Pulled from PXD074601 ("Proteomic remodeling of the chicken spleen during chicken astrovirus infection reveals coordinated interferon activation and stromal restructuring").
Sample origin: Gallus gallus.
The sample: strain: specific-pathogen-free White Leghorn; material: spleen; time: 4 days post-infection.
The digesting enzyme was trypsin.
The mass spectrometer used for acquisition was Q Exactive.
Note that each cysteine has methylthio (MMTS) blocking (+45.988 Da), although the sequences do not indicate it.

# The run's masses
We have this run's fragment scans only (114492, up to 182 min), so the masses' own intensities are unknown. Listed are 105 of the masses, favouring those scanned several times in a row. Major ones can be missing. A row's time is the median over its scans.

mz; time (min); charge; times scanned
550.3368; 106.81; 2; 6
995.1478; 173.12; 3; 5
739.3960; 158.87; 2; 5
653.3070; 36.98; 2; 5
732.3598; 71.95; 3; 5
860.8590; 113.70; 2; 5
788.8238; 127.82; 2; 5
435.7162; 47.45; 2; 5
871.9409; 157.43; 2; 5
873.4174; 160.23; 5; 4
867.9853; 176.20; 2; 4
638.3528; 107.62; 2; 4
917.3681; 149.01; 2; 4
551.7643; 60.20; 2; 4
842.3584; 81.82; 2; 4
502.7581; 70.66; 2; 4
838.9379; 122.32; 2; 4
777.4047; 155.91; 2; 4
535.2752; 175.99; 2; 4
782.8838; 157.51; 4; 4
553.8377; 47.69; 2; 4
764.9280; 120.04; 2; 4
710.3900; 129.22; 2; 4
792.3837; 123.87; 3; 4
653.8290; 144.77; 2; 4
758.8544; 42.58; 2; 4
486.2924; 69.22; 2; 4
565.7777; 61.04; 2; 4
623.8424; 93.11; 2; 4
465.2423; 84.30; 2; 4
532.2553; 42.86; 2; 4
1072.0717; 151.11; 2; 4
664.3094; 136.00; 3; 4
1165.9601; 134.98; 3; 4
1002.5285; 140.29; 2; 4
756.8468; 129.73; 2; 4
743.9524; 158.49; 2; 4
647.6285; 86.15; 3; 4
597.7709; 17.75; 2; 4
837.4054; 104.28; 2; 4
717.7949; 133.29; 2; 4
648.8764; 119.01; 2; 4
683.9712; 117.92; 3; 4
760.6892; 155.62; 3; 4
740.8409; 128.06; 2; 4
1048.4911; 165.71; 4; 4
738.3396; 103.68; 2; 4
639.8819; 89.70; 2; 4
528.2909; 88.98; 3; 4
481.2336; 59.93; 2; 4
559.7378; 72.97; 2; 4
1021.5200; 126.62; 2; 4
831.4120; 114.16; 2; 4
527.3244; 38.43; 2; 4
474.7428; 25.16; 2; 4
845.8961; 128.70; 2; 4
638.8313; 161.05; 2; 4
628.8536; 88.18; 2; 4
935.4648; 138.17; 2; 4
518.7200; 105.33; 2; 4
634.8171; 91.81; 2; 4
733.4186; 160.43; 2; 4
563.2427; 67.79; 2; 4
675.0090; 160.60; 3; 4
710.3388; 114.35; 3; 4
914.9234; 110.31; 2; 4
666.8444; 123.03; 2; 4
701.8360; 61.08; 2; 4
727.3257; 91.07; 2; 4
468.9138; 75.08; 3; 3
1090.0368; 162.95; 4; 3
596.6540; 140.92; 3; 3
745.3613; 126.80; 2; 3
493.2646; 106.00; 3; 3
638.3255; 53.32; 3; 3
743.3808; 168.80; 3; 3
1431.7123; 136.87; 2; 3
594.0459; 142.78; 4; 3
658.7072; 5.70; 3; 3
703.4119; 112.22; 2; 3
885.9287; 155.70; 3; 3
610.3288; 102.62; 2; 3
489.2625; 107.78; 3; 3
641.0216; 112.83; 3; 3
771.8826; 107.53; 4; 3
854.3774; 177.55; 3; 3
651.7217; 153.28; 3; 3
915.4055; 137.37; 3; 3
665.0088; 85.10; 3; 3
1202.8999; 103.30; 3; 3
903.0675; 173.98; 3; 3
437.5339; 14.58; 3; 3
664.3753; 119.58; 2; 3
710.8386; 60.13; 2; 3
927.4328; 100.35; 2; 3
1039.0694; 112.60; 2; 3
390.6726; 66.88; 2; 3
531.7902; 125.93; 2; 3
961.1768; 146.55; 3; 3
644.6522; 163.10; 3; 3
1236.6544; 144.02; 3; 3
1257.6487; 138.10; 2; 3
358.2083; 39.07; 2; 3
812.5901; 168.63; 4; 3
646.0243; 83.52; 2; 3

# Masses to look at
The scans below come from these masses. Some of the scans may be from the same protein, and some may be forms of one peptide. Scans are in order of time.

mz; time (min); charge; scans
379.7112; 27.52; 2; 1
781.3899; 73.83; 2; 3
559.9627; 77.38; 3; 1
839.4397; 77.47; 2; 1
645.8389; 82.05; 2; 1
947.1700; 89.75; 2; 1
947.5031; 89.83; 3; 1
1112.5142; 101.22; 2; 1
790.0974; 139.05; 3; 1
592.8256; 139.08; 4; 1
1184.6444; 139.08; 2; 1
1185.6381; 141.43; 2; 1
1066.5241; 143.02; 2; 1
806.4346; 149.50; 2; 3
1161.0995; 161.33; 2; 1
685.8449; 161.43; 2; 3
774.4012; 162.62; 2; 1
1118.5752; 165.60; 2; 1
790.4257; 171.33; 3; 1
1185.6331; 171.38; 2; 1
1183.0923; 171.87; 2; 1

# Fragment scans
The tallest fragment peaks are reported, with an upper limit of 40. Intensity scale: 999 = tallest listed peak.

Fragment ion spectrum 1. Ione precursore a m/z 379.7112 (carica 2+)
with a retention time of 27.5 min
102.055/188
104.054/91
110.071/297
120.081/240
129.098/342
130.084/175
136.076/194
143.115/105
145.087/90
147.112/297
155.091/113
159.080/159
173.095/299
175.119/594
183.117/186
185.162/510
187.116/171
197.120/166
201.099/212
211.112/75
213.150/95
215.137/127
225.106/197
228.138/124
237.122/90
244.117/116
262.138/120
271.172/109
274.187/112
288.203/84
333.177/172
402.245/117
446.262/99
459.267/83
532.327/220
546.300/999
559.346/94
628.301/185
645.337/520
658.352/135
Rank 1: EVAGGAVR (moderate, 75%)
Marked peaks:
102.055/188 = a1
104.054/91 = ?
110.071/297 = ?
120.081/240 = ?
129.098/342 = ?
130.084/175 = ?
136.076/194 = ?
143.115/105 = ?
145.087/90 = ?
147.112/297 = ?
155.091/113 = ?
159.080/159 = ?
173.095/299 = ?
175.119/594 = y1
183.117/186 = ?
185.162/510 = ?
187.116/171 = ?
197.120/166 = ?
201.099/212 = ?
211.112/75 = b2-H2O
213.150/95 = ?
215.137/127 = ?
225.106/197 = ?
228.138/124 = ?
237.122/90 = ?
244.117/116 = ?
262.138/120 = ?
271.172/109 = ?
274.187/112 = y2
288.203/84 = ?
333.177/172 = ?
402.245/117 = y4
446.262/99 = ?
459.267/83 = y5
532.327/220 = ?
546.300/999 = ?
559.346/94 = ?
628.301/185 = ?
645.337/520 = ?
658.352/135 = ?

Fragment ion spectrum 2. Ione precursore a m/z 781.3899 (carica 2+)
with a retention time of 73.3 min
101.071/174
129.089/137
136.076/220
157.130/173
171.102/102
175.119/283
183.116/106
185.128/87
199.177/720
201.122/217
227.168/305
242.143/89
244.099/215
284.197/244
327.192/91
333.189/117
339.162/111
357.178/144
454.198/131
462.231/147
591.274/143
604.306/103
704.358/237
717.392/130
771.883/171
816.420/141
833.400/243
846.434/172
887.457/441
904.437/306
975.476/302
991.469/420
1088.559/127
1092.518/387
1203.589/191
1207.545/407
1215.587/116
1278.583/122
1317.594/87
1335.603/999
Rank 1: ILGADTSAELEETGR (very strong, 99%)
From: ATP synthase subunit alpha (ATP5F1AZ, A0A1D5PN54)
Marked peaks:
101.071/174 = ?
129.089/137 = ?
136.076/220 = ?
157.130/173 = ?
171.102/102 = ?
175.119/283 = y1
183.116/106 = ?
185.128/87 = ?
199.177/720 = ?
201.122/217 = ?
227.168/305 = ?
242.143/89 = ?
244.099/215 = ?
284.197/244 = b3
327.192/91 = ?
333.189/117 = y3
339.162/111 = ?
357.178/144 = int(LGAD)
454.198/131 = ?
462.231/147 = y4
591.274/143 = y5
604.306/103 = ?
704.358/237 = y6
717.392/130 = ?
771.883/171 = ?
816.420/141 = ?
833.400/243 = y7
846.434/172 = ?
887.457/441 = ?
904.437/306 = y8
975.476/302 = ?
991.469/420 = y9
1088.559/127 = ?
1092.518/387 = y10
1203.589/191 = ?
1207.545/407 = y11
1215.587/116 = ?
1278.583/122 = y12
1317.594/87 = y13-H2O
1335.603/999 = y13

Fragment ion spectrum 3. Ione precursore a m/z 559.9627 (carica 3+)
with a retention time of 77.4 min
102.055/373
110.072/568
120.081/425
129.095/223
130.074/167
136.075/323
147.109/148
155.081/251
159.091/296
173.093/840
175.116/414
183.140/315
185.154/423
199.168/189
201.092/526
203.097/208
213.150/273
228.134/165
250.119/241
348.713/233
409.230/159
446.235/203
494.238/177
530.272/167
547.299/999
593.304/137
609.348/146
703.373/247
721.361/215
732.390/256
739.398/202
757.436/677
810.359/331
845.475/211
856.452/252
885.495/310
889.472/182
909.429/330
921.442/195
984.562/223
Rank 1: AELNEHVQPLPFQR (strong, 90%)
From: Complement factor D (CFD, A0A8V1A987)
Marked peaks:
102.055/373 = imm. E
110.072/568 = imm. H
120.081/425 = imm. F
129.095/223 = ?
130.074/167 = ?
136.075/323 = ?
147.109/148 = ?
155.081/251 = ?
159.091/296 = ?
173.093/840 = a2
175.116/414 = y1
183.140/315 = ?
185.154/423 = ?
199.168/189 = ?
201.092/526 = ?
203.097/208 = ?
213.150/273 = ?
228.134/165 = int(LN)
250.119/241 = ?
348.713/233 = ?
409.230/159 = ?
446.235/203 = ?
494.238/177 = int(LNEH)
530.272/167 = y4-NH3
547.299/999 = y4
593.304/137 = ?
609.348/146 = ?
703.373/247 = ?
721.361/215 = ?
732.390/256 = ?
739.398/202 = y12^2
757.436/677 = y6
810.359/331 = ?
845.475/211 = ?
856.452/252 = ?
885.495/310 = y7
889.472/182 = ?
909.429/330 = ?
921.442/195 = b8
984.562/223 = y8

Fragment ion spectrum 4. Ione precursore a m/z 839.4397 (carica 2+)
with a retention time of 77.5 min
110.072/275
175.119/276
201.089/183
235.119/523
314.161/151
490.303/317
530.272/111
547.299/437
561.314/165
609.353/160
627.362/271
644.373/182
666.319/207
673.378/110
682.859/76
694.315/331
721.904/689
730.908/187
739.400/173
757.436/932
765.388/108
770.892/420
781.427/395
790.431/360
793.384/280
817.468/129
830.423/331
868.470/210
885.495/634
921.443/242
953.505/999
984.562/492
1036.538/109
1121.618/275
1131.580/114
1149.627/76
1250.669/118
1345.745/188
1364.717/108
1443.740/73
Same neutral mass as scan 3, in a different charge state and at about the same time. The peaks in common include scan 3's b8, y1, y4, y6, y7, y8 and y12^2.
Rank 1: AELNEHVQPLPFQR (very strong, 99%)
From: Complement factor D (CFD, A0A8V1A987)
Marked peaks:
110.072/275 = imm. H
175.119/276 = y1
201.089/183 = b2
235.119/523 = ?
314.161/151 = ?
490.303/317 = ?
530.272/111 = y4-NH3
547.299/437 = y4
561.314/165 = y9^2
609.353/160 = ?
627.362/271 = ?
644.373/182 = ?
666.319/207 = a6
673.378/110 = ?
682.859/76 = y11^2
694.315/331 = b6
721.904/689 = ?
730.908/187 = ?
739.400/173 = y12^2
757.436/932 = y6
765.388/108 = a7
770.892/420 = ?
781.427/395 = ?
790.431/360 = ?
793.384/280 = b7
817.468/129 = ?
830.423/331 = ?
868.470/210 = y7-NH3
885.495/634 = y7
921.443/242 = b8
953.505/999 = ?
984.562/492 = y8
1036.538/109 = ?
1121.618/275 = y9
1131.580/114 = b10
1149.627/76 = ?
1250.669/118 = y10
1345.745/188 = ?
1364.717/108 = y11
1443.740/73 = ?

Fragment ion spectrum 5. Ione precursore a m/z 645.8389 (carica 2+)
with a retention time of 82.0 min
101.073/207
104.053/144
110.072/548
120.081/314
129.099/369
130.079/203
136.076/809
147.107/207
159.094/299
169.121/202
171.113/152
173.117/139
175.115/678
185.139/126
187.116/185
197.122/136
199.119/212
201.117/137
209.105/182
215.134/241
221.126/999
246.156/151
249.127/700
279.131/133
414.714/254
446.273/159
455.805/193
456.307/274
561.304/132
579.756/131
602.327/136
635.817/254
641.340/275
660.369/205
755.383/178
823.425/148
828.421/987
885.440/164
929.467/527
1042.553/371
Rank 1: TFITPENLEAR (very strong, 99%)
From: Small ribosomal subunit protein mS26 (MRPS26, A0A8V0YWX5)
Marked peaks:
101.073/207 = ?
104.053/144 = ?
110.072/548 = ?
120.081/314 = imm. F
129.099/369 = ?
130.079/203 = ?
136.076/809 = ?
147.107/207 = ?
159.094/299 = ?
169.121/202 = ?
171.113/152 = ?
173.117/139 = ?
175.115/678 = ?
185.139/126 = ?
187.116/185 = ?
197.122/136 = ?
199.119/212 = ?
201.117/137 = ?
209.105/182 = ?
215.134/241 = ?
221.126/999 = a2
246.156/151 = y2
249.127/700 = ?
279.131/133 = ?
414.714/254 = y7^2
446.273/159 = ?
455.805/193 = ?
456.307/274 = ?
561.304/132 = ?
579.756/131 = ?
602.327/136 = y5
635.817/254 = ?
641.340/275 = ?
660.369/205 = ?
755.383/178 = ?
823.425/148 = ?
828.421/987 = y7
885.440/164 = ?
929.467/527 = y8
1042.553/371 = y9

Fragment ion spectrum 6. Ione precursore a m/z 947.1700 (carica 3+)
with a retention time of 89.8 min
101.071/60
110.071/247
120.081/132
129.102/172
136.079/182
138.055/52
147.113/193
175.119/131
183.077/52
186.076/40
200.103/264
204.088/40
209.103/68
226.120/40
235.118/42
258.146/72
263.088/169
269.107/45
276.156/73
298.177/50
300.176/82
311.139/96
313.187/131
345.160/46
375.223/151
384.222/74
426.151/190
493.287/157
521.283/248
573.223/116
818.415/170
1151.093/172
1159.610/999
Rank 1: AQIAHPGSNIHNNRDDLLLLQLEEK picked at isotope +1 (strong, 90%)
From: Complement factor D (CFD, A0A8V1A987)
Marked peaks:
101.071/60 = imm. Q
110.071/247 = imm. H
120.081/132 = ?
129.102/172 = y1-H2O
136.079/182 = ?
138.055/52 = ?
147.113/193 = y1
175.119/131 = ?
183.077/52 = b2-NH3
186.076/40 = ?
200.103/264 = b2
204.088/40 = ?
209.103/68 = int(AH)
226.120/40 = ?
235.118/42 = int(HP)
258.146/72 = y2-H2O
263.088/169 = ?
269.107/45 = ?
276.156/73 = y2
298.177/50 = ?
300.176/82 = ?
311.139/96 = ?
313.187/131 = b3
345.160/46 = ?
375.223/151 = ?
384.222/74 = b4
426.151/190 = ?
493.287/157 = a5
521.283/248 = b5
573.223/116 = ?
818.415/170 = ?
1151.093/172 = y20-NH3^2
1159.610/999 = y20^2

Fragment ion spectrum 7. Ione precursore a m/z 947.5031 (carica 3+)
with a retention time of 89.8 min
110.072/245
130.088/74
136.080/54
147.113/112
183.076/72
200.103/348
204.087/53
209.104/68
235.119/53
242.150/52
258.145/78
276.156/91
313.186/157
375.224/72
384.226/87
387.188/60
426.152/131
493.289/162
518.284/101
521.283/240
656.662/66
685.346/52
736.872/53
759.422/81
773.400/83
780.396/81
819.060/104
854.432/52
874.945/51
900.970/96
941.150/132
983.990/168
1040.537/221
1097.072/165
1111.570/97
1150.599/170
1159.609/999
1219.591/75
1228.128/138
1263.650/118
Rank 1: AQIAHPGSNIHNNRDDLLLLQLEEK picked at isotope +2 (strong, 90%)
From: Complement factor D (CFD, A0A8V1A987)
Marked peaks:
110.072/245 = imm. H
130.088/74 = y1-NH3
136.080/54 = ?
147.113/112 = y1
183.076/72 = b2-NH3
200.103/348 = b2
204.087/53 = ?
209.104/68 = int(AH)
235.119/53 = int(HP)
242.150/52 = int(QI)
258.145/78 = y2-H2O
276.156/91 = y2
313.186/157 = b3
375.224/72 = ?
384.226/87 = b4
387.188/60 = y3-H2O
426.152/131 = ?
493.289/162 = a5
518.284/101 = y4
521.283/240 = b5
656.662/66 = ?
685.346/52 = ?
736.872/53 = ?
759.422/81 = y6
773.400/83 = ?
780.396/81 = ?
819.060/104 = ?
854.432/52 = ?
874.945/51 = ?
900.970/96 = ?
941.150/132 = p-NH3^3
983.990/168 = b18^2
1040.537/221 = b19^2
1097.072/165 = b20^2
1111.570/97 = ?
1150.599/170 = y20-H2O^2
1159.609/999 = y20^2
1219.591/75 = ?
1228.128/138 = y21^2
1263.650/118 = y22^2

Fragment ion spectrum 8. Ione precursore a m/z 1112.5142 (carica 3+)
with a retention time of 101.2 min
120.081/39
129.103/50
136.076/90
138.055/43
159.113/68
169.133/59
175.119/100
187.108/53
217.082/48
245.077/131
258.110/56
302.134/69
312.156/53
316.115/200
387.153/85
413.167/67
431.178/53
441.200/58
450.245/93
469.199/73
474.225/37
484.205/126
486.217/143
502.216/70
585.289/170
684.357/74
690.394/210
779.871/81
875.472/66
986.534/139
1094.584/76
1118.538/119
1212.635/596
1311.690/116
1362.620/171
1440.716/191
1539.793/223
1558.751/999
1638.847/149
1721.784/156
Rank 1: EDAPIGSSVM[Oxidation]TVSAYDEDEGRDGEIRYSIR picked at isotope +2 (weak, 55%)
From: FAT atypical cadherin 1 (FAT1, A0A8V0YS26), if the peptide is right
Marked peaks:
120.081/39 = ?
129.103/50 = ?
136.076/90 = imm. Y
138.055/43 = ?
159.113/68 = ?
169.133/59 = ?
175.119/100 = y1
187.108/53 = ?
217.082/48 = a2
245.077/131 = b2
258.110/56 = ?
302.134/69 = ?
312.156/53 = ?
316.115/200 = b3
387.153/85 = ?
413.167/67 = b4
431.178/53 = ?
441.200/58 = ?
450.245/93 = ?
469.199/73 = ?
474.225/37 = ?
484.205/126 = ?
486.217/143 = ?
502.216/70 = ?
585.289/170 = ?
684.357/74 = ?
690.394/210 = ?
779.871/81 = ?
875.472/66 = ?
986.534/139 = ?
1094.584/76 = ?
1118.538/119 = ?
1212.635/596 = ?
1311.690/116 = ?
1362.620/171 = ?
1440.716/191 = ?
1539.793/223 = ?
1558.751/999 = ?
1638.847/149 = ?
1721.784/156 = ?

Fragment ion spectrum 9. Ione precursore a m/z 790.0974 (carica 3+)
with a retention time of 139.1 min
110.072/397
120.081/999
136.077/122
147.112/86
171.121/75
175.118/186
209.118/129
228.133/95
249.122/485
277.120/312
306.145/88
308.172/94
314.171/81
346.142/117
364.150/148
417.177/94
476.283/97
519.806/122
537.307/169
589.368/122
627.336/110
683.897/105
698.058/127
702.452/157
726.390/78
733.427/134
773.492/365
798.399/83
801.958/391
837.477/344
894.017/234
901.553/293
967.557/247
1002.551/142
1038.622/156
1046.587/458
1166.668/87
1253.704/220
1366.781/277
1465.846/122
Rank 1: FESAFLAHVLSQHQALLSTIR (very strong, 99%)
From: ATP synthase subunit alpha (ATP5F1AZ, A0A1D5PN54)
Marked peaks:
110.072/397 = imm. H
120.081/999 = imm. F
136.077/122 = ?
147.112/86 = ?
171.121/75 = ?
175.118/186 = y1
209.118/129 = ?
228.133/95 = ?
249.122/485 = a2
277.120/312 = b2
306.145/88 = int(SAF)
308.172/94 = int(AHV)
314.171/81 = ?
346.142/117 = b3-H2O
364.150/148 = b3
417.177/94 = b4-H2O
476.283/97 = y4
519.806/122 = y9^2
537.307/169 = ?
589.368/122 = y5
627.336/110 = ?
683.897/105 = y12^2
698.058/127 = y19^3
702.452/157 = y6
726.390/78 = ?
733.427/134 = y13^2
773.492/365 = y7
798.399/83 = b14^2
801.958/391 = y14^2
837.477/344 = y15^2
894.017/234 = y16^2
901.553/293 = y8
967.557/247 = y17^2
1002.551/142 = ?
1038.622/156 = ?
1046.587/458 = y19^2
1166.668/87 = y10
1253.704/220 = y11
1366.781/277 = y12
1465.846/122 = y13

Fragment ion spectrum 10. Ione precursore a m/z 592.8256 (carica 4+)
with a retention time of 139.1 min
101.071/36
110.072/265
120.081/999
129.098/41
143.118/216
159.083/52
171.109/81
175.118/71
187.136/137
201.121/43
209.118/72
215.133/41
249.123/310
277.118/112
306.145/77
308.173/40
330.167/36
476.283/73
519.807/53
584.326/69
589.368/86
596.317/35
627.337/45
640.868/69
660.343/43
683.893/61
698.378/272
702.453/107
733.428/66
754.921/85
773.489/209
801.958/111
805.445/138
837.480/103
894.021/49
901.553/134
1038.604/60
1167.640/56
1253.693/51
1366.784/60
Same neutral mass as scan 9, in a different charge state and at about the same time. Recurring here: scan 9's y9^2, y11, y12, y12^2, y13^2, y14^2, y15^2 and y16^2.
Rank 1: FESAFLAHVLSQHQALLSTIR (very strong, 99%)
From: ATP synthase subunit alpha (ATP5F1AZ, A0A1D5PN54)
Marked peaks:
101.071/36 = imm. Q
110.072/265 = imm. H
120.081/999 = imm. F
129.098/41 = ?
143.118/216 = ?
159.083/52 = ?
171.109/81 = ?
175.118/71 = y1
187.136/137 = ?
201.121/43 = ?
209.118/72 = ?
215.133/41 = ?
249.123/310 = a2
277.118/112 = b2
306.145/77 = int(SAF)
308.173/40 = int(AHV)
330.167/36 = ?
476.283/73 = y4
519.807/53 = y9^2
584.326/69 = ?
589.368/86 = y5
596.317/35 = ?
627.337/45 = ?
640.868/69 = ?
660.343/43 = ?
683.893/61 = y12^2
698.378/272 = ?
702.453/107 = y6
733.428/66 = y13^2
754.921/85 = ?
773.489/209 = y7
801.958/111 = y14^2
805.445/138 = ?
837.480/103 = y15^2
894.021/49 = y16^2
901.553/134 = y8
1038.604/60 = y9
1167.640/56 = ?
1253.693/51 = y11
1366.784/60 = y12

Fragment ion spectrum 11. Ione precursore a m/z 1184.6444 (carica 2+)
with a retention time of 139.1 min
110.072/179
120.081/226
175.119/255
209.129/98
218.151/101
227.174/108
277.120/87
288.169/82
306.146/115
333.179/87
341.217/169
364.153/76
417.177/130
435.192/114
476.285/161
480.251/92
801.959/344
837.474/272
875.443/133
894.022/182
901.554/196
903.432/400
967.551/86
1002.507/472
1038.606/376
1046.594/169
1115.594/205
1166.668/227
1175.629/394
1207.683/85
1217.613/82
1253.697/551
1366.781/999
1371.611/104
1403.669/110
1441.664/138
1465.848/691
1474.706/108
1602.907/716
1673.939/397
The same neutral mass as scan 10, at another charge and at about the same time. Recurring here: that scan's y4, y8, y9, y11, y12, y14^2, y15^2 and y16^2.
Rank 1: FESAFLAHVLSQHQALLSTIR (very strong, 99%)
From: ATP synthase subunit alpha (ATP5F1AZ, A0A1D5PN54)
Marked peaks:
110.072/179 = imm. H
120.081/226 = imm. F
175.119/255 = y1
209.129/98 = ?
218.151/101 = ?
227.174/108 = int(LL)
277.120/87 = b2
288.169/82 = ?
306.146/115 = int(SAF)
333.179/87 = ?
341.217/169 = ?
364.153/76 = b3
417.177/130 = b4-H2O
435.192/114 = b4
476.285/161 = y4
480.251/92 = ?
801.959/344 = y14^2
837.474/272 = y15^2
875.443/133 = a8
894.022/182 = y16^2
901.554/196 = y8
903.432/400 = b8
967.551/86 = y17^2
1002.507/472 = b9
1038.606/376 = y9
1046.594/169 = y19^2
1115.594/205 = b10
1166.668/227 = y10
1175.629/394 = p-H2O^2
1207.683/85 = ?
1217.613/82 = ?
1253.697/551 = y11
1366.781/999 = y12
1371.611/104 = ?
1403.669/110 = ?
1441.664/138 = ?
1465.848/691 = y13
1474.706/108 = ?
1602.907/716 = y14
1673.939/397 = y15

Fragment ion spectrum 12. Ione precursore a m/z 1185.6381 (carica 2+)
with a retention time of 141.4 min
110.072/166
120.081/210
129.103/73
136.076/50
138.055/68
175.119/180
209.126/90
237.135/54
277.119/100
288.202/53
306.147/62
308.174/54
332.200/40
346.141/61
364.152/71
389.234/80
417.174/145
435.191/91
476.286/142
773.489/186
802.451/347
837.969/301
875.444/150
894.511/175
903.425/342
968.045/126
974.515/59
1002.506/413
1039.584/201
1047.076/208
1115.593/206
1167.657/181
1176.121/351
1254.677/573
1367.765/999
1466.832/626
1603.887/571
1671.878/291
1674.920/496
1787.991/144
Rank 1: FESAFLAHVLSQHEALLSTIR picked at isotope +1 (very strong, 99%)
From: ATP synthase subunit alpha (ATP5F1AZ, A0A1D5PN54) (or a close relative)
Marked peaks:
110.072/166 = imm. H
120.081/210 = imm. F
129.103/73 = ?
136.076/50 = ?
138.055/68 = ?
175.119/180 = y1
209.126/90 = ?
237.135/54 = int(HV)
277.119/100 = b2
288.202/53 = y2
306.147/62 = int(SAF)
308.174/54 = int(AHV)
332.200/40 = ?
346.141/61 = b3-H2O
364.152/71 = b3
389.234/80 = ?
417.174/145 = b4-H2O
435.191/91 = b4
476.286/142 = y4
773.489/186 = y7
802.451/347 = y14^2
837.969/301 = y15^2
875.444/150 = a8
894.511/175 = y16^2
903.425/342 = b8
968.045/126 = y17^2
974.515/59 = a9
1002.506/413 = b9
1039.584/201 = y9
1047.076/208 = y19^2
1115.593/206 = b10
1167.657/181 = y10
1176.121/351 = p-H2O^2
1254.677/573 = y11
1367.765/999 = y12
1466.832/626 = y13
1603.887/571 = y14
1671.878/291 = ?
1674.920/496 = y15
1787.991/144 = y16

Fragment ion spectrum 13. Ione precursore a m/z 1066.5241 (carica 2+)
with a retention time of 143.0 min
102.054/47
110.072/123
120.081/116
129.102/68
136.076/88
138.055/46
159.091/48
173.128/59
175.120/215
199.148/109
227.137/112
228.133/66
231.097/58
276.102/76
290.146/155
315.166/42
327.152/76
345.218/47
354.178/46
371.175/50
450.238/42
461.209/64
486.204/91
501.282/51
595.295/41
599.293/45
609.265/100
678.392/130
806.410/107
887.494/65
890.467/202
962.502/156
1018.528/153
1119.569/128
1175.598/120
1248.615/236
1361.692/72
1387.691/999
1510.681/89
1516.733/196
Rank 1: GMSLNLEPDNVGVVVFGNDR (strong, 90%)
From: ATP synthase subunit alpha (ATP5F1AZ, A0A1D5PN54)
Marked peaks:
102.054/47 = imm. E
110.072/123 = ?
120.081/116 = imm. F
129.102/68 = ?
136.076/88 = ?
138.055/46 = ?
159.091/48 = ?
173.128/59 = ?
175.120/215 = y1
199.148/109 = ?
227.137/112 = ?
228.133/66 = int(LN)
231.097/58 = ?
276.102/76 = b3
290.146/155 = y2
315.166/42 = int(SLN)
327.152/76 = ?
345.218/47 = ?
354.178/46 = ?
371.175/50 = b4-H2O
450.238/42 = ?
461.209/64 = y4
486.204/91 = b5-NH3
501.282/51 = ?
595.295/41 = ?
599.293/45 = b6-NH3
609.265/100 = ?
678.392/130 = ?
806.410/107 = y7
887.494/65 = ?
890.467/202 = ?
962.502/156 = y9
1018.528/153 = ?
1119.569/128 = ?
1175.598/120 = y11
1248.615/236 = ?
1361.692/72 = ?
1387.691/999 = y13
1510.681/89 = ?
1516.733/196 = y14

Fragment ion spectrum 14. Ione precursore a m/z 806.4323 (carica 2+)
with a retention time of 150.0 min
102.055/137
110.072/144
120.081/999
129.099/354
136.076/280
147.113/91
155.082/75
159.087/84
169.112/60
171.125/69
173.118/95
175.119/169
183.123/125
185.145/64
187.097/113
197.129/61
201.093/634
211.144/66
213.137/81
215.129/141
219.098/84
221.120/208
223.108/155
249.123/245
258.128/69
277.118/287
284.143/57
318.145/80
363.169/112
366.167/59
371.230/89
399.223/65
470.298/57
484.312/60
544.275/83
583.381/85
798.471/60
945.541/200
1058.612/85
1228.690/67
Rank 1: LKEIVTNFLSTFEA (very strong, 99%)
From: ATP synthase subunit alpha (ATP5F1AZ, A0A1D5PN54)
Marked peaks:
102.055/137 = imm. E
110.072/144 = ?
120.081/999 = imm. F
129.099/354 = ?
136.076/280 = ?
147.113/91 = ?
155.082/75 = ?
159.087/84 = ?
169.112/60 = ?
171.125/69 = ?
173.118/95 = ?
175.119/169 = ?
183.123/125 = ?
185.145/64 = ?
187.097/113 = ?
197.129/61 = ?
201.093/634 = ?
211.144/66 = ?
213.137/81 = ?
215.129/141 = ?
219.098/84 = y2
221.120/208 = ?
223.108/155 = ?
249.123/245 = ?
258.128/69 = ?
277.118/287 = ?
284.143/57 = ?
318.145/80 = ?
363.169/112 = int(TNF)
366.167/59 = y3
371.230/89 = b3
399.223/65 = ?
470.298/57 = int(KEIV)
484.312/60 = b4
544.275/83 = ?
583.381/85 = b5
798.471/60 = b7
945.541/200 = b8
1058.612/85 = ?
1228.690/67 = b11-H2O

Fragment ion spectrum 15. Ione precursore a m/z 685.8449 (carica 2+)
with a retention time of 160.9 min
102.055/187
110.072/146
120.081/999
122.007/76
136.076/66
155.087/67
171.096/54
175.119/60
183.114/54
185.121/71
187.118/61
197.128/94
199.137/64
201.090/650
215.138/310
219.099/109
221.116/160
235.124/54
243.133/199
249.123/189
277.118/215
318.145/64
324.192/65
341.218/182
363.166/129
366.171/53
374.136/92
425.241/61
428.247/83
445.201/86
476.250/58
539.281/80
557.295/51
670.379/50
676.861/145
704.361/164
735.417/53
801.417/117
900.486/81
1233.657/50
Against scan 14, this peptide measures about 241.17 Da lighter. The peaks in common include that scan's y2 and y3. Shifted by that mass: that scan's b4 to 243.133 (b2 here), b7 to 557.295 (b5 here), b8 to 704.361 (b6 here).
Rank 1: EIVTNFLSTFEA (strong, 90%)
From: ATP synthase subunit alpha (ATP5F1AZ, A0A1D5PN54)
Marked peaks:
102.055/187 = a1
110.072/146 = ?
120.081/999 = imm. F
122.007/76 = ?
136.076/66 = ?
155.087/67 = ?
171.096/54 = ?
175.119/60 = ?
183.114/54 = ?
185.121/71 = ?
187.118/61 = ?
197.128/94 = ?
199.137/64 = ?
201.090/650 = y2-H2O
215.138/310 = a2
219.099/109 = y2
221.116/160 = ?
235.124/54 = ?
243.133/199 = b2
249.123/189 = int(TF)
277.118/215 = int(FE)
318.145/64 = ?
324.192/65 = b3-H2O
341.218/182 = ?
363.166/129 = int(TNF)
366.171/53 = y3
374.136/92 = ?
425.241/61 = b4-H2O
428.247/83 = ?
445.201/86 = ?
476.250/58 = int(TNFL)
539.281/80 = b5-H2O
557.295/51 = b5
670.379/50 = ?
676.861/145 = ?
704.361/164 = b6
735.417/53 = ?
801.417/117 = ?
900.486/81 = ?
1233.657/50 = ?

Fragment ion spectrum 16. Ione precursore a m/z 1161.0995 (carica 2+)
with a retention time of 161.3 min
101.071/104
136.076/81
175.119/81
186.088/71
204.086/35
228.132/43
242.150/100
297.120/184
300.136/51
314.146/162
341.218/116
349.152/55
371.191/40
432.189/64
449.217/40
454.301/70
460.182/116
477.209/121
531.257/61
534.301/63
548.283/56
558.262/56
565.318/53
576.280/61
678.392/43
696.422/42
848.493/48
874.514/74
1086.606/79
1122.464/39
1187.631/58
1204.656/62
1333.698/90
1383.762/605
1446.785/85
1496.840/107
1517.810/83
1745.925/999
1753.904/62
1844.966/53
Rank 1: QGQYVPMAIEEQVAVIYAGVR (very strong, 99%)
From: ATP synthase subunit alpha (ATP5F1AZ, A0A1D5PN54)
Marked peaks:
101.071/104 = a1
136.076/81 = imm. Y
175.119/81 = y1
186.088/71 = b2
204.086/35 = ?
228.132/43 = int(QV)
242.150/100 = ?
297.120/184 = b3-NH3
300.136/51 = int(PMA)
314.146/162 = b3
341.218/116 = ?
349.152/55 = int(GQY)
371.191/40 = ?
432.189/64 = ?
449.217/40 = a4
454.301/70 = ?
460.182/116 = b4-NH3
477.209/121 = b4
531.257/61 = ?
534.301/63 = ?
548.283/56 = y5-NH3
558.262/56 = b5-H2O
565.318/53 = y5
576.280/61 = b5
678.392/43 = y6
696.422/42 = ?
848.493/48 = y8
874.514/74 = ?
1086.606/79 = ?
1122.464/39 = ?
1187.631/58 = y11-NH3
1204.656/62 = y11
1333.698/90 = y12
1383.762/605 = ?
1446.785/85 = y13
1496.840/107 = ?
1517.810/83 = y14
1745.925/999 = y16
1753.904/62 = ?
1844.966/53 = y17

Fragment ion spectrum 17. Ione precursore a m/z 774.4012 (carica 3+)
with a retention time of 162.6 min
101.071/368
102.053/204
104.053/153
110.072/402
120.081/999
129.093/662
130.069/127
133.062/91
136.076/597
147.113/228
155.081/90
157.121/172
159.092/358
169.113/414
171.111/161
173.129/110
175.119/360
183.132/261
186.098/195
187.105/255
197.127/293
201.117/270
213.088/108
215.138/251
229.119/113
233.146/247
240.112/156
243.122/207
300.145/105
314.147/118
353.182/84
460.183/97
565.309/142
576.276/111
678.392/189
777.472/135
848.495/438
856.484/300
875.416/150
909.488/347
Same neutral mass as scan 16, in a different charge state. Recurring here: scan 16's b3, b5, y1, y5, y6 and y8.
Rank 1: QGQYVPMAIEEQVAVIYAGVR (strong, 90%)
From: ATP synthase subunit alpha (ATP5F1AZ, A0A1D5PN54)
Marked peaks:
101.071/368 = a1
102.053/204 = ?
104.053/153 = imm. M
110.072/402 = ?
120.081/999 = ?
129.093/662 = ?
130.069/127 = ?
133.062/91 = ?
136.076/597 = imm. Y
147.113/228 = ?
155.081/90 = ?
157.121/172 = ?
159.092/358 = ?
169.113/414 = ?
171.111/161 = ?
173.129/110 = ?
175.119/360 = y1
183.132/261 = ?
186.098/195 = ?
187.105/255 = ?
197.127/293 = ?
201.117/270 = ?
213.088/108 = ?
215.138/251 = ?
229.119/113 = ?
233.146/247 = ?
240.112/156 = ?
243.122/207 = ?
300.145/105 = ?
314.147/118 = b3
353.182/84 = ?
460.183/97 = b4-NH3
565.309/142 = y5
576.276/111 = b5
678.392/189 = y6
777.472/135 = y7
848.495/438 = y8
856.484/300 = ?
875.416/150 = b8
909.488/347 = ?

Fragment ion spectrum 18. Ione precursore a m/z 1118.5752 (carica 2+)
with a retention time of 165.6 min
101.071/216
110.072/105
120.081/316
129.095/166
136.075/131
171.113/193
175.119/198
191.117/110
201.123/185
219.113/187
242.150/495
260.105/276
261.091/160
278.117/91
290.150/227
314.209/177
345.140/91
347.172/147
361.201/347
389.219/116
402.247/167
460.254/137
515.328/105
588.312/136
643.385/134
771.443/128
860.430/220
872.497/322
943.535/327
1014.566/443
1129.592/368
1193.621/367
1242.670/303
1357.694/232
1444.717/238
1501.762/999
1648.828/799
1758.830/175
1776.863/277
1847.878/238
Rank 1: VAAFAQFGSDLDAATQQLLNR (very strong, 99%)
From: ATP synthase subunit alpha (ATP5F1AZ, A0A1D5PN54)
Marked peaks:
101.071/216 = imm. Q
110.072/105 = ?
120.081/316 = imm. F
129.095/166 = ?
136.075/131 = ?
171.113/193 = b2
175.119/198 = y1
191.117/110 = int(AF-CO)
201.123/185 = ?
219.113/187 = int(AF)
242.150/495 = b3
260.105/276 = ?
261.091/160 = ?
278.117/91 = ?
290.150/227 = int(AAF)
314.209/177 = ?
345.140/91 = ?
347.172/147 = int(FAQ)
361.201/347 = ?
389.219/116 = b4
402.247/167 = y3
460.254/137 = b5
515.328/105 = y4
588.312/136 = b6
643.385/134 = y5
771.443/128 = y6
860.430/220 = ?
872.497/322 = y7
943.535/327 = y8
1014.566/443 = y9
1129.592/368 = y10
1193.621/367 = ?
1242.670/303 = y11
1357.694/232 = y12
1444.717/238 = y13
1501.762/999 = y14
1648.828/799 = y15
1758.830/175 = ?
1776.863/277 = y16
1847.878/238 = ?

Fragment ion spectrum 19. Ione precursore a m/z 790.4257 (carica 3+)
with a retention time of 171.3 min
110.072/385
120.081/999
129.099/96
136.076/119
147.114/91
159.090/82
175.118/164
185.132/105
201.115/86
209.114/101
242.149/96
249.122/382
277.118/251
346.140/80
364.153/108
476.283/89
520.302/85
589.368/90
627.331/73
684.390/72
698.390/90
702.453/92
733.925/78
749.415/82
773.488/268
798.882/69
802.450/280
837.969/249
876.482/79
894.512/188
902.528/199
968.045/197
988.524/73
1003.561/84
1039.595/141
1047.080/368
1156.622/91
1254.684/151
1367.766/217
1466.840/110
Rank 1: FESAFLAHVLSQHEALLSTIR (very strong, 99%)
From: ATP synthase subunit alpha (ATP5F1AZ, A0A1D5PN54) (or a close relative)
Marked peaks:
110.072/385 = imm. H
120.081/999 = imm. F
129.099/96 = ?
136.076/119 = ?
147.114/91 = ?
159.090/82 = ?
175.118/164 = y1
185.132/105 = ?
201.115/86 = ?
209.114/101 = ?
242.149/96 = ?
249.122/382 = a2
277.118/251 = b2
346.140/80 = b3-H2O
364.153/108 = b3
476.283/89 = y4
520.302/85 = y9^2
589.368/90 = y5
627.331/73 = ?
684.390/72 = y12^2
698.390/90 = y19^3
702.453/92 = y6
733.925/78 = y13^2
749.415/82 = ?
773.488/268 = y7
798.882/69 = ?
802.450/280 = y14^2
837.969/249 = y15^2
876.482/79 = ?
894.512/188 = y16^2
902.528/199 = y8
968.045/197 = y17^2
988.524/73 = ?
1003.561/84 = y18^2
1039.595/141 = y9
1047.080/368 = y19^2
1156.622/91 = ?
1254.684/151 = y11
1367.766/217 = y12
1466.840/110 = y13

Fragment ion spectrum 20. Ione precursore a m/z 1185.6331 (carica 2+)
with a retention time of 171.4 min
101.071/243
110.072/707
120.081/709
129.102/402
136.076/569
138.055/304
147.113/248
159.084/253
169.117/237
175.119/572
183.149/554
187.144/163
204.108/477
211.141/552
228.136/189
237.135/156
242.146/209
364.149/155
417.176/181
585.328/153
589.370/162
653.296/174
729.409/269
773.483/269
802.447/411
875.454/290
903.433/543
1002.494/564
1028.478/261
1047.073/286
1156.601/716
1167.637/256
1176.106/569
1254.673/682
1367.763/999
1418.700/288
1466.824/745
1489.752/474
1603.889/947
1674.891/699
Rank 1: FESAFLAHVLSQHEALLSTIR picked at isotope +1 (very strong, 98%)
From: ATP synthase subunit alpha (ATP5F1AZ, A0A1D5PN54) (or a close relative)
Marked peaks:
101.071/243 = imm. Q
110.072/707 = imm. H
120.081/709 = imm. F
129.102/402 = ?
136.076/569 = ?
138.055/304 = ?
147.113/248 = ?
159.084/253 = ?
169.117/237 = ?
175.119/572 = y1
183.149/554 = ?
187.144/163 = ?
204.108/477 = ?
211.141/552 = ?
228.136/189 = ?
237.135/156 = int(HV)
242.146/209 = ?
364.149/155 = b3
417.176/181 = b4-H2O
585.328/153 = ?
589.370/162 = y5
653.296/174 = ?
729.409/269 = ?
773.483/269 = y7
802.447/411 = y14^2
875.454/290 = ?
903.433/543 = b8
1002.494/564 = b9
1028.478/261 = ?
1047.073/286 = y19^2
1156.601/716 = ?
1167.637/256 = y10
1176.106/569 = ?
1254.673/682 = y11
1367.763/999 = y12
1418.700/288 = ?
1466.824/745 = y13
1489.752/474 = ?
1603.889/947 = y14
1674.891/699 = ?

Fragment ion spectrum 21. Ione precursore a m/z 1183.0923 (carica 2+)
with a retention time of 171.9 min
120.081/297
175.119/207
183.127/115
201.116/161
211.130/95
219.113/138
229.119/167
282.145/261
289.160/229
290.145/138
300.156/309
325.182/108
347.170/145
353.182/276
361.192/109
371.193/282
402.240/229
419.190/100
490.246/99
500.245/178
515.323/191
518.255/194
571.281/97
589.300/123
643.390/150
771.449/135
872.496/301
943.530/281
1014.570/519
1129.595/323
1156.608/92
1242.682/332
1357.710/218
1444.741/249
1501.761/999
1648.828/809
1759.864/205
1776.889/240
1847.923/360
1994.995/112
Against scan 18, the neutral mass is about 129.03 Da heavier. Shared peaks include scan 18's y9, y10, y11, y12, y13, y14, y15 and y16. Shifted by that mass: that scan's b2 to 300.156 (b3 here), b3 to 371.193 (b4 here), b5 to 589.300 (b6 here).
Rank 1: EVAAFAQFGSDLDAATQQLLNR (very strong, 99%)
From: ATP synthase subunit alpha (ATP5F1AZ, A0A1D5PN54)
Marked peaks:
120.081/297 = imm. F
175.119/207 = y1
183.127/115 = ?
201.116/161 = ?
211.130/95 = ?
219.113/138 = int(AF)
229.119/167 = b2
282.145/261 = b3-H2O
289.160/229 = y2
290.145/138 = ?
300.156/309 = b3
325.182/108 = ?
347.170/145 = int(FAQ)
353.182/276 = b4-H2O
361.192/109 = ?
371.193/282 = b4
402.240/229 = ?
419.190/100 = ?
490.246/99 = ?
500.245/178 = b5-H2O
515.323/191 = ?
518.255/194 = ?
571.281/97 = ?
589.300/123 = b6
643.390/150 = y5
771.449/135 = y6
872.496/301 = y7
943.530/281 = y8
1014.570/519 = y9
1129.595/323 = y10
1156.608/92 = ?
1242.682/332 = y11
1357.710/218 = y12
1444.741/249 = y13
1501.761/999 = y14
1648.828/809 = y15
1759.864/205 = y16-NH3
1776.889/240 = y16
1847.923/360 = y17
1994.995/112 = y18

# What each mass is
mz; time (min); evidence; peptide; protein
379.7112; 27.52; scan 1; EVAGGAVR (uncertain); -
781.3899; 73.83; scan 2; ILGADTSAELEETGR; ATP5F1AZ
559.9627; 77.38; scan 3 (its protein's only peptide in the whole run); AELNEHVQPLPFQR; CFD (rests on one peptide)
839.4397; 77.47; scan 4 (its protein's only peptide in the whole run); AELNEHVQPLPFQR; CFD (rests on one peptide)
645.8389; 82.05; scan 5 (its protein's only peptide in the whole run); TFITPENLEAR; MRPS26 (rests on one peptide)
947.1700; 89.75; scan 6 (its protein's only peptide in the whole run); AQIAHPGSNIHNNRDDLLLLQLEEK picked at isotope +1; CFD (rests on one peptide)
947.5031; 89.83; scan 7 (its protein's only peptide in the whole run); AQIAHPGSNIHNNRDDLLLLQLEEK picked at isotope +2; CFD (rests on one peptide)
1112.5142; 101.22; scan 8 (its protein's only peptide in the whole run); EDAPIGSSVM[Oxidation]TVSAYDEDEGRDGEIRYSIR picked at isotope +2 (uncertain); FAT1, if the peptide is right (rests on one peptide)
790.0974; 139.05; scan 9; FESAFLAHVLSQHQALLSTIR; ATP5F1AZ
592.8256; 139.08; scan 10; FESAFLAHVLSQHQALLSTIR; ATP5F1AZ
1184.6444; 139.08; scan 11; FESAFLAHVLSQHQALLSTIR; ATP5F1AZ
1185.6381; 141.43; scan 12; FESAFLAHVLSQHEALLSTIR picked at isotope +1; ATP5F1AZ (or a close relative)
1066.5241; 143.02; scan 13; GMSLNLEPDNVGVVVFGNDR; ATP5F1AZ
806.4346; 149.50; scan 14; LKEIVTNFLSTFEA; ATP5F1AZ
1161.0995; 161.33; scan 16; QGQYVPMAIEEQVAVIYAGVR; ATP5F1AZ
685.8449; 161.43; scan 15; EIVTNFLSTFEA; ATP5F1AZ
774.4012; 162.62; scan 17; QGQYVPMAIEEQVAVIYAGVR; ATP5F1AZ
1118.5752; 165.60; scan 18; VAAFAQFGSDLDAATQQLLNR; ATP5F1AZ
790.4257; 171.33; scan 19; FESAFLAHVLSQHEALLSTIR; ATP5F1AZ (or a close relative)
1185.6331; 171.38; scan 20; FESAFLAHVLSQHEALLSTIR picked at isotope +1; ATP5F1AZ (or a close relative)
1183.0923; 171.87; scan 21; EVAAFAQFGSDLDAATQQLLNR; ATP5F1AZ

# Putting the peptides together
- Scans 2, 9, 10, 11, 12, 13, 14, 15, 16, 17, 18, 19, 20 and 21: 9 peptides of ATP synthase subunit alpha (ATP5F1AZ, A0A1D5PN54). These scans cover residues 59-73, 104-123, 442-463, 473-493, 507-527 and 540-553 of its 553 residues. 1 of the peptides could also come from a close relative.
- Scans 3, 4, 6 and 7: 2 peptides of Complement factor D (CFD, A0A8V1A987). These scans cover residues 274-312 of its 552 residues.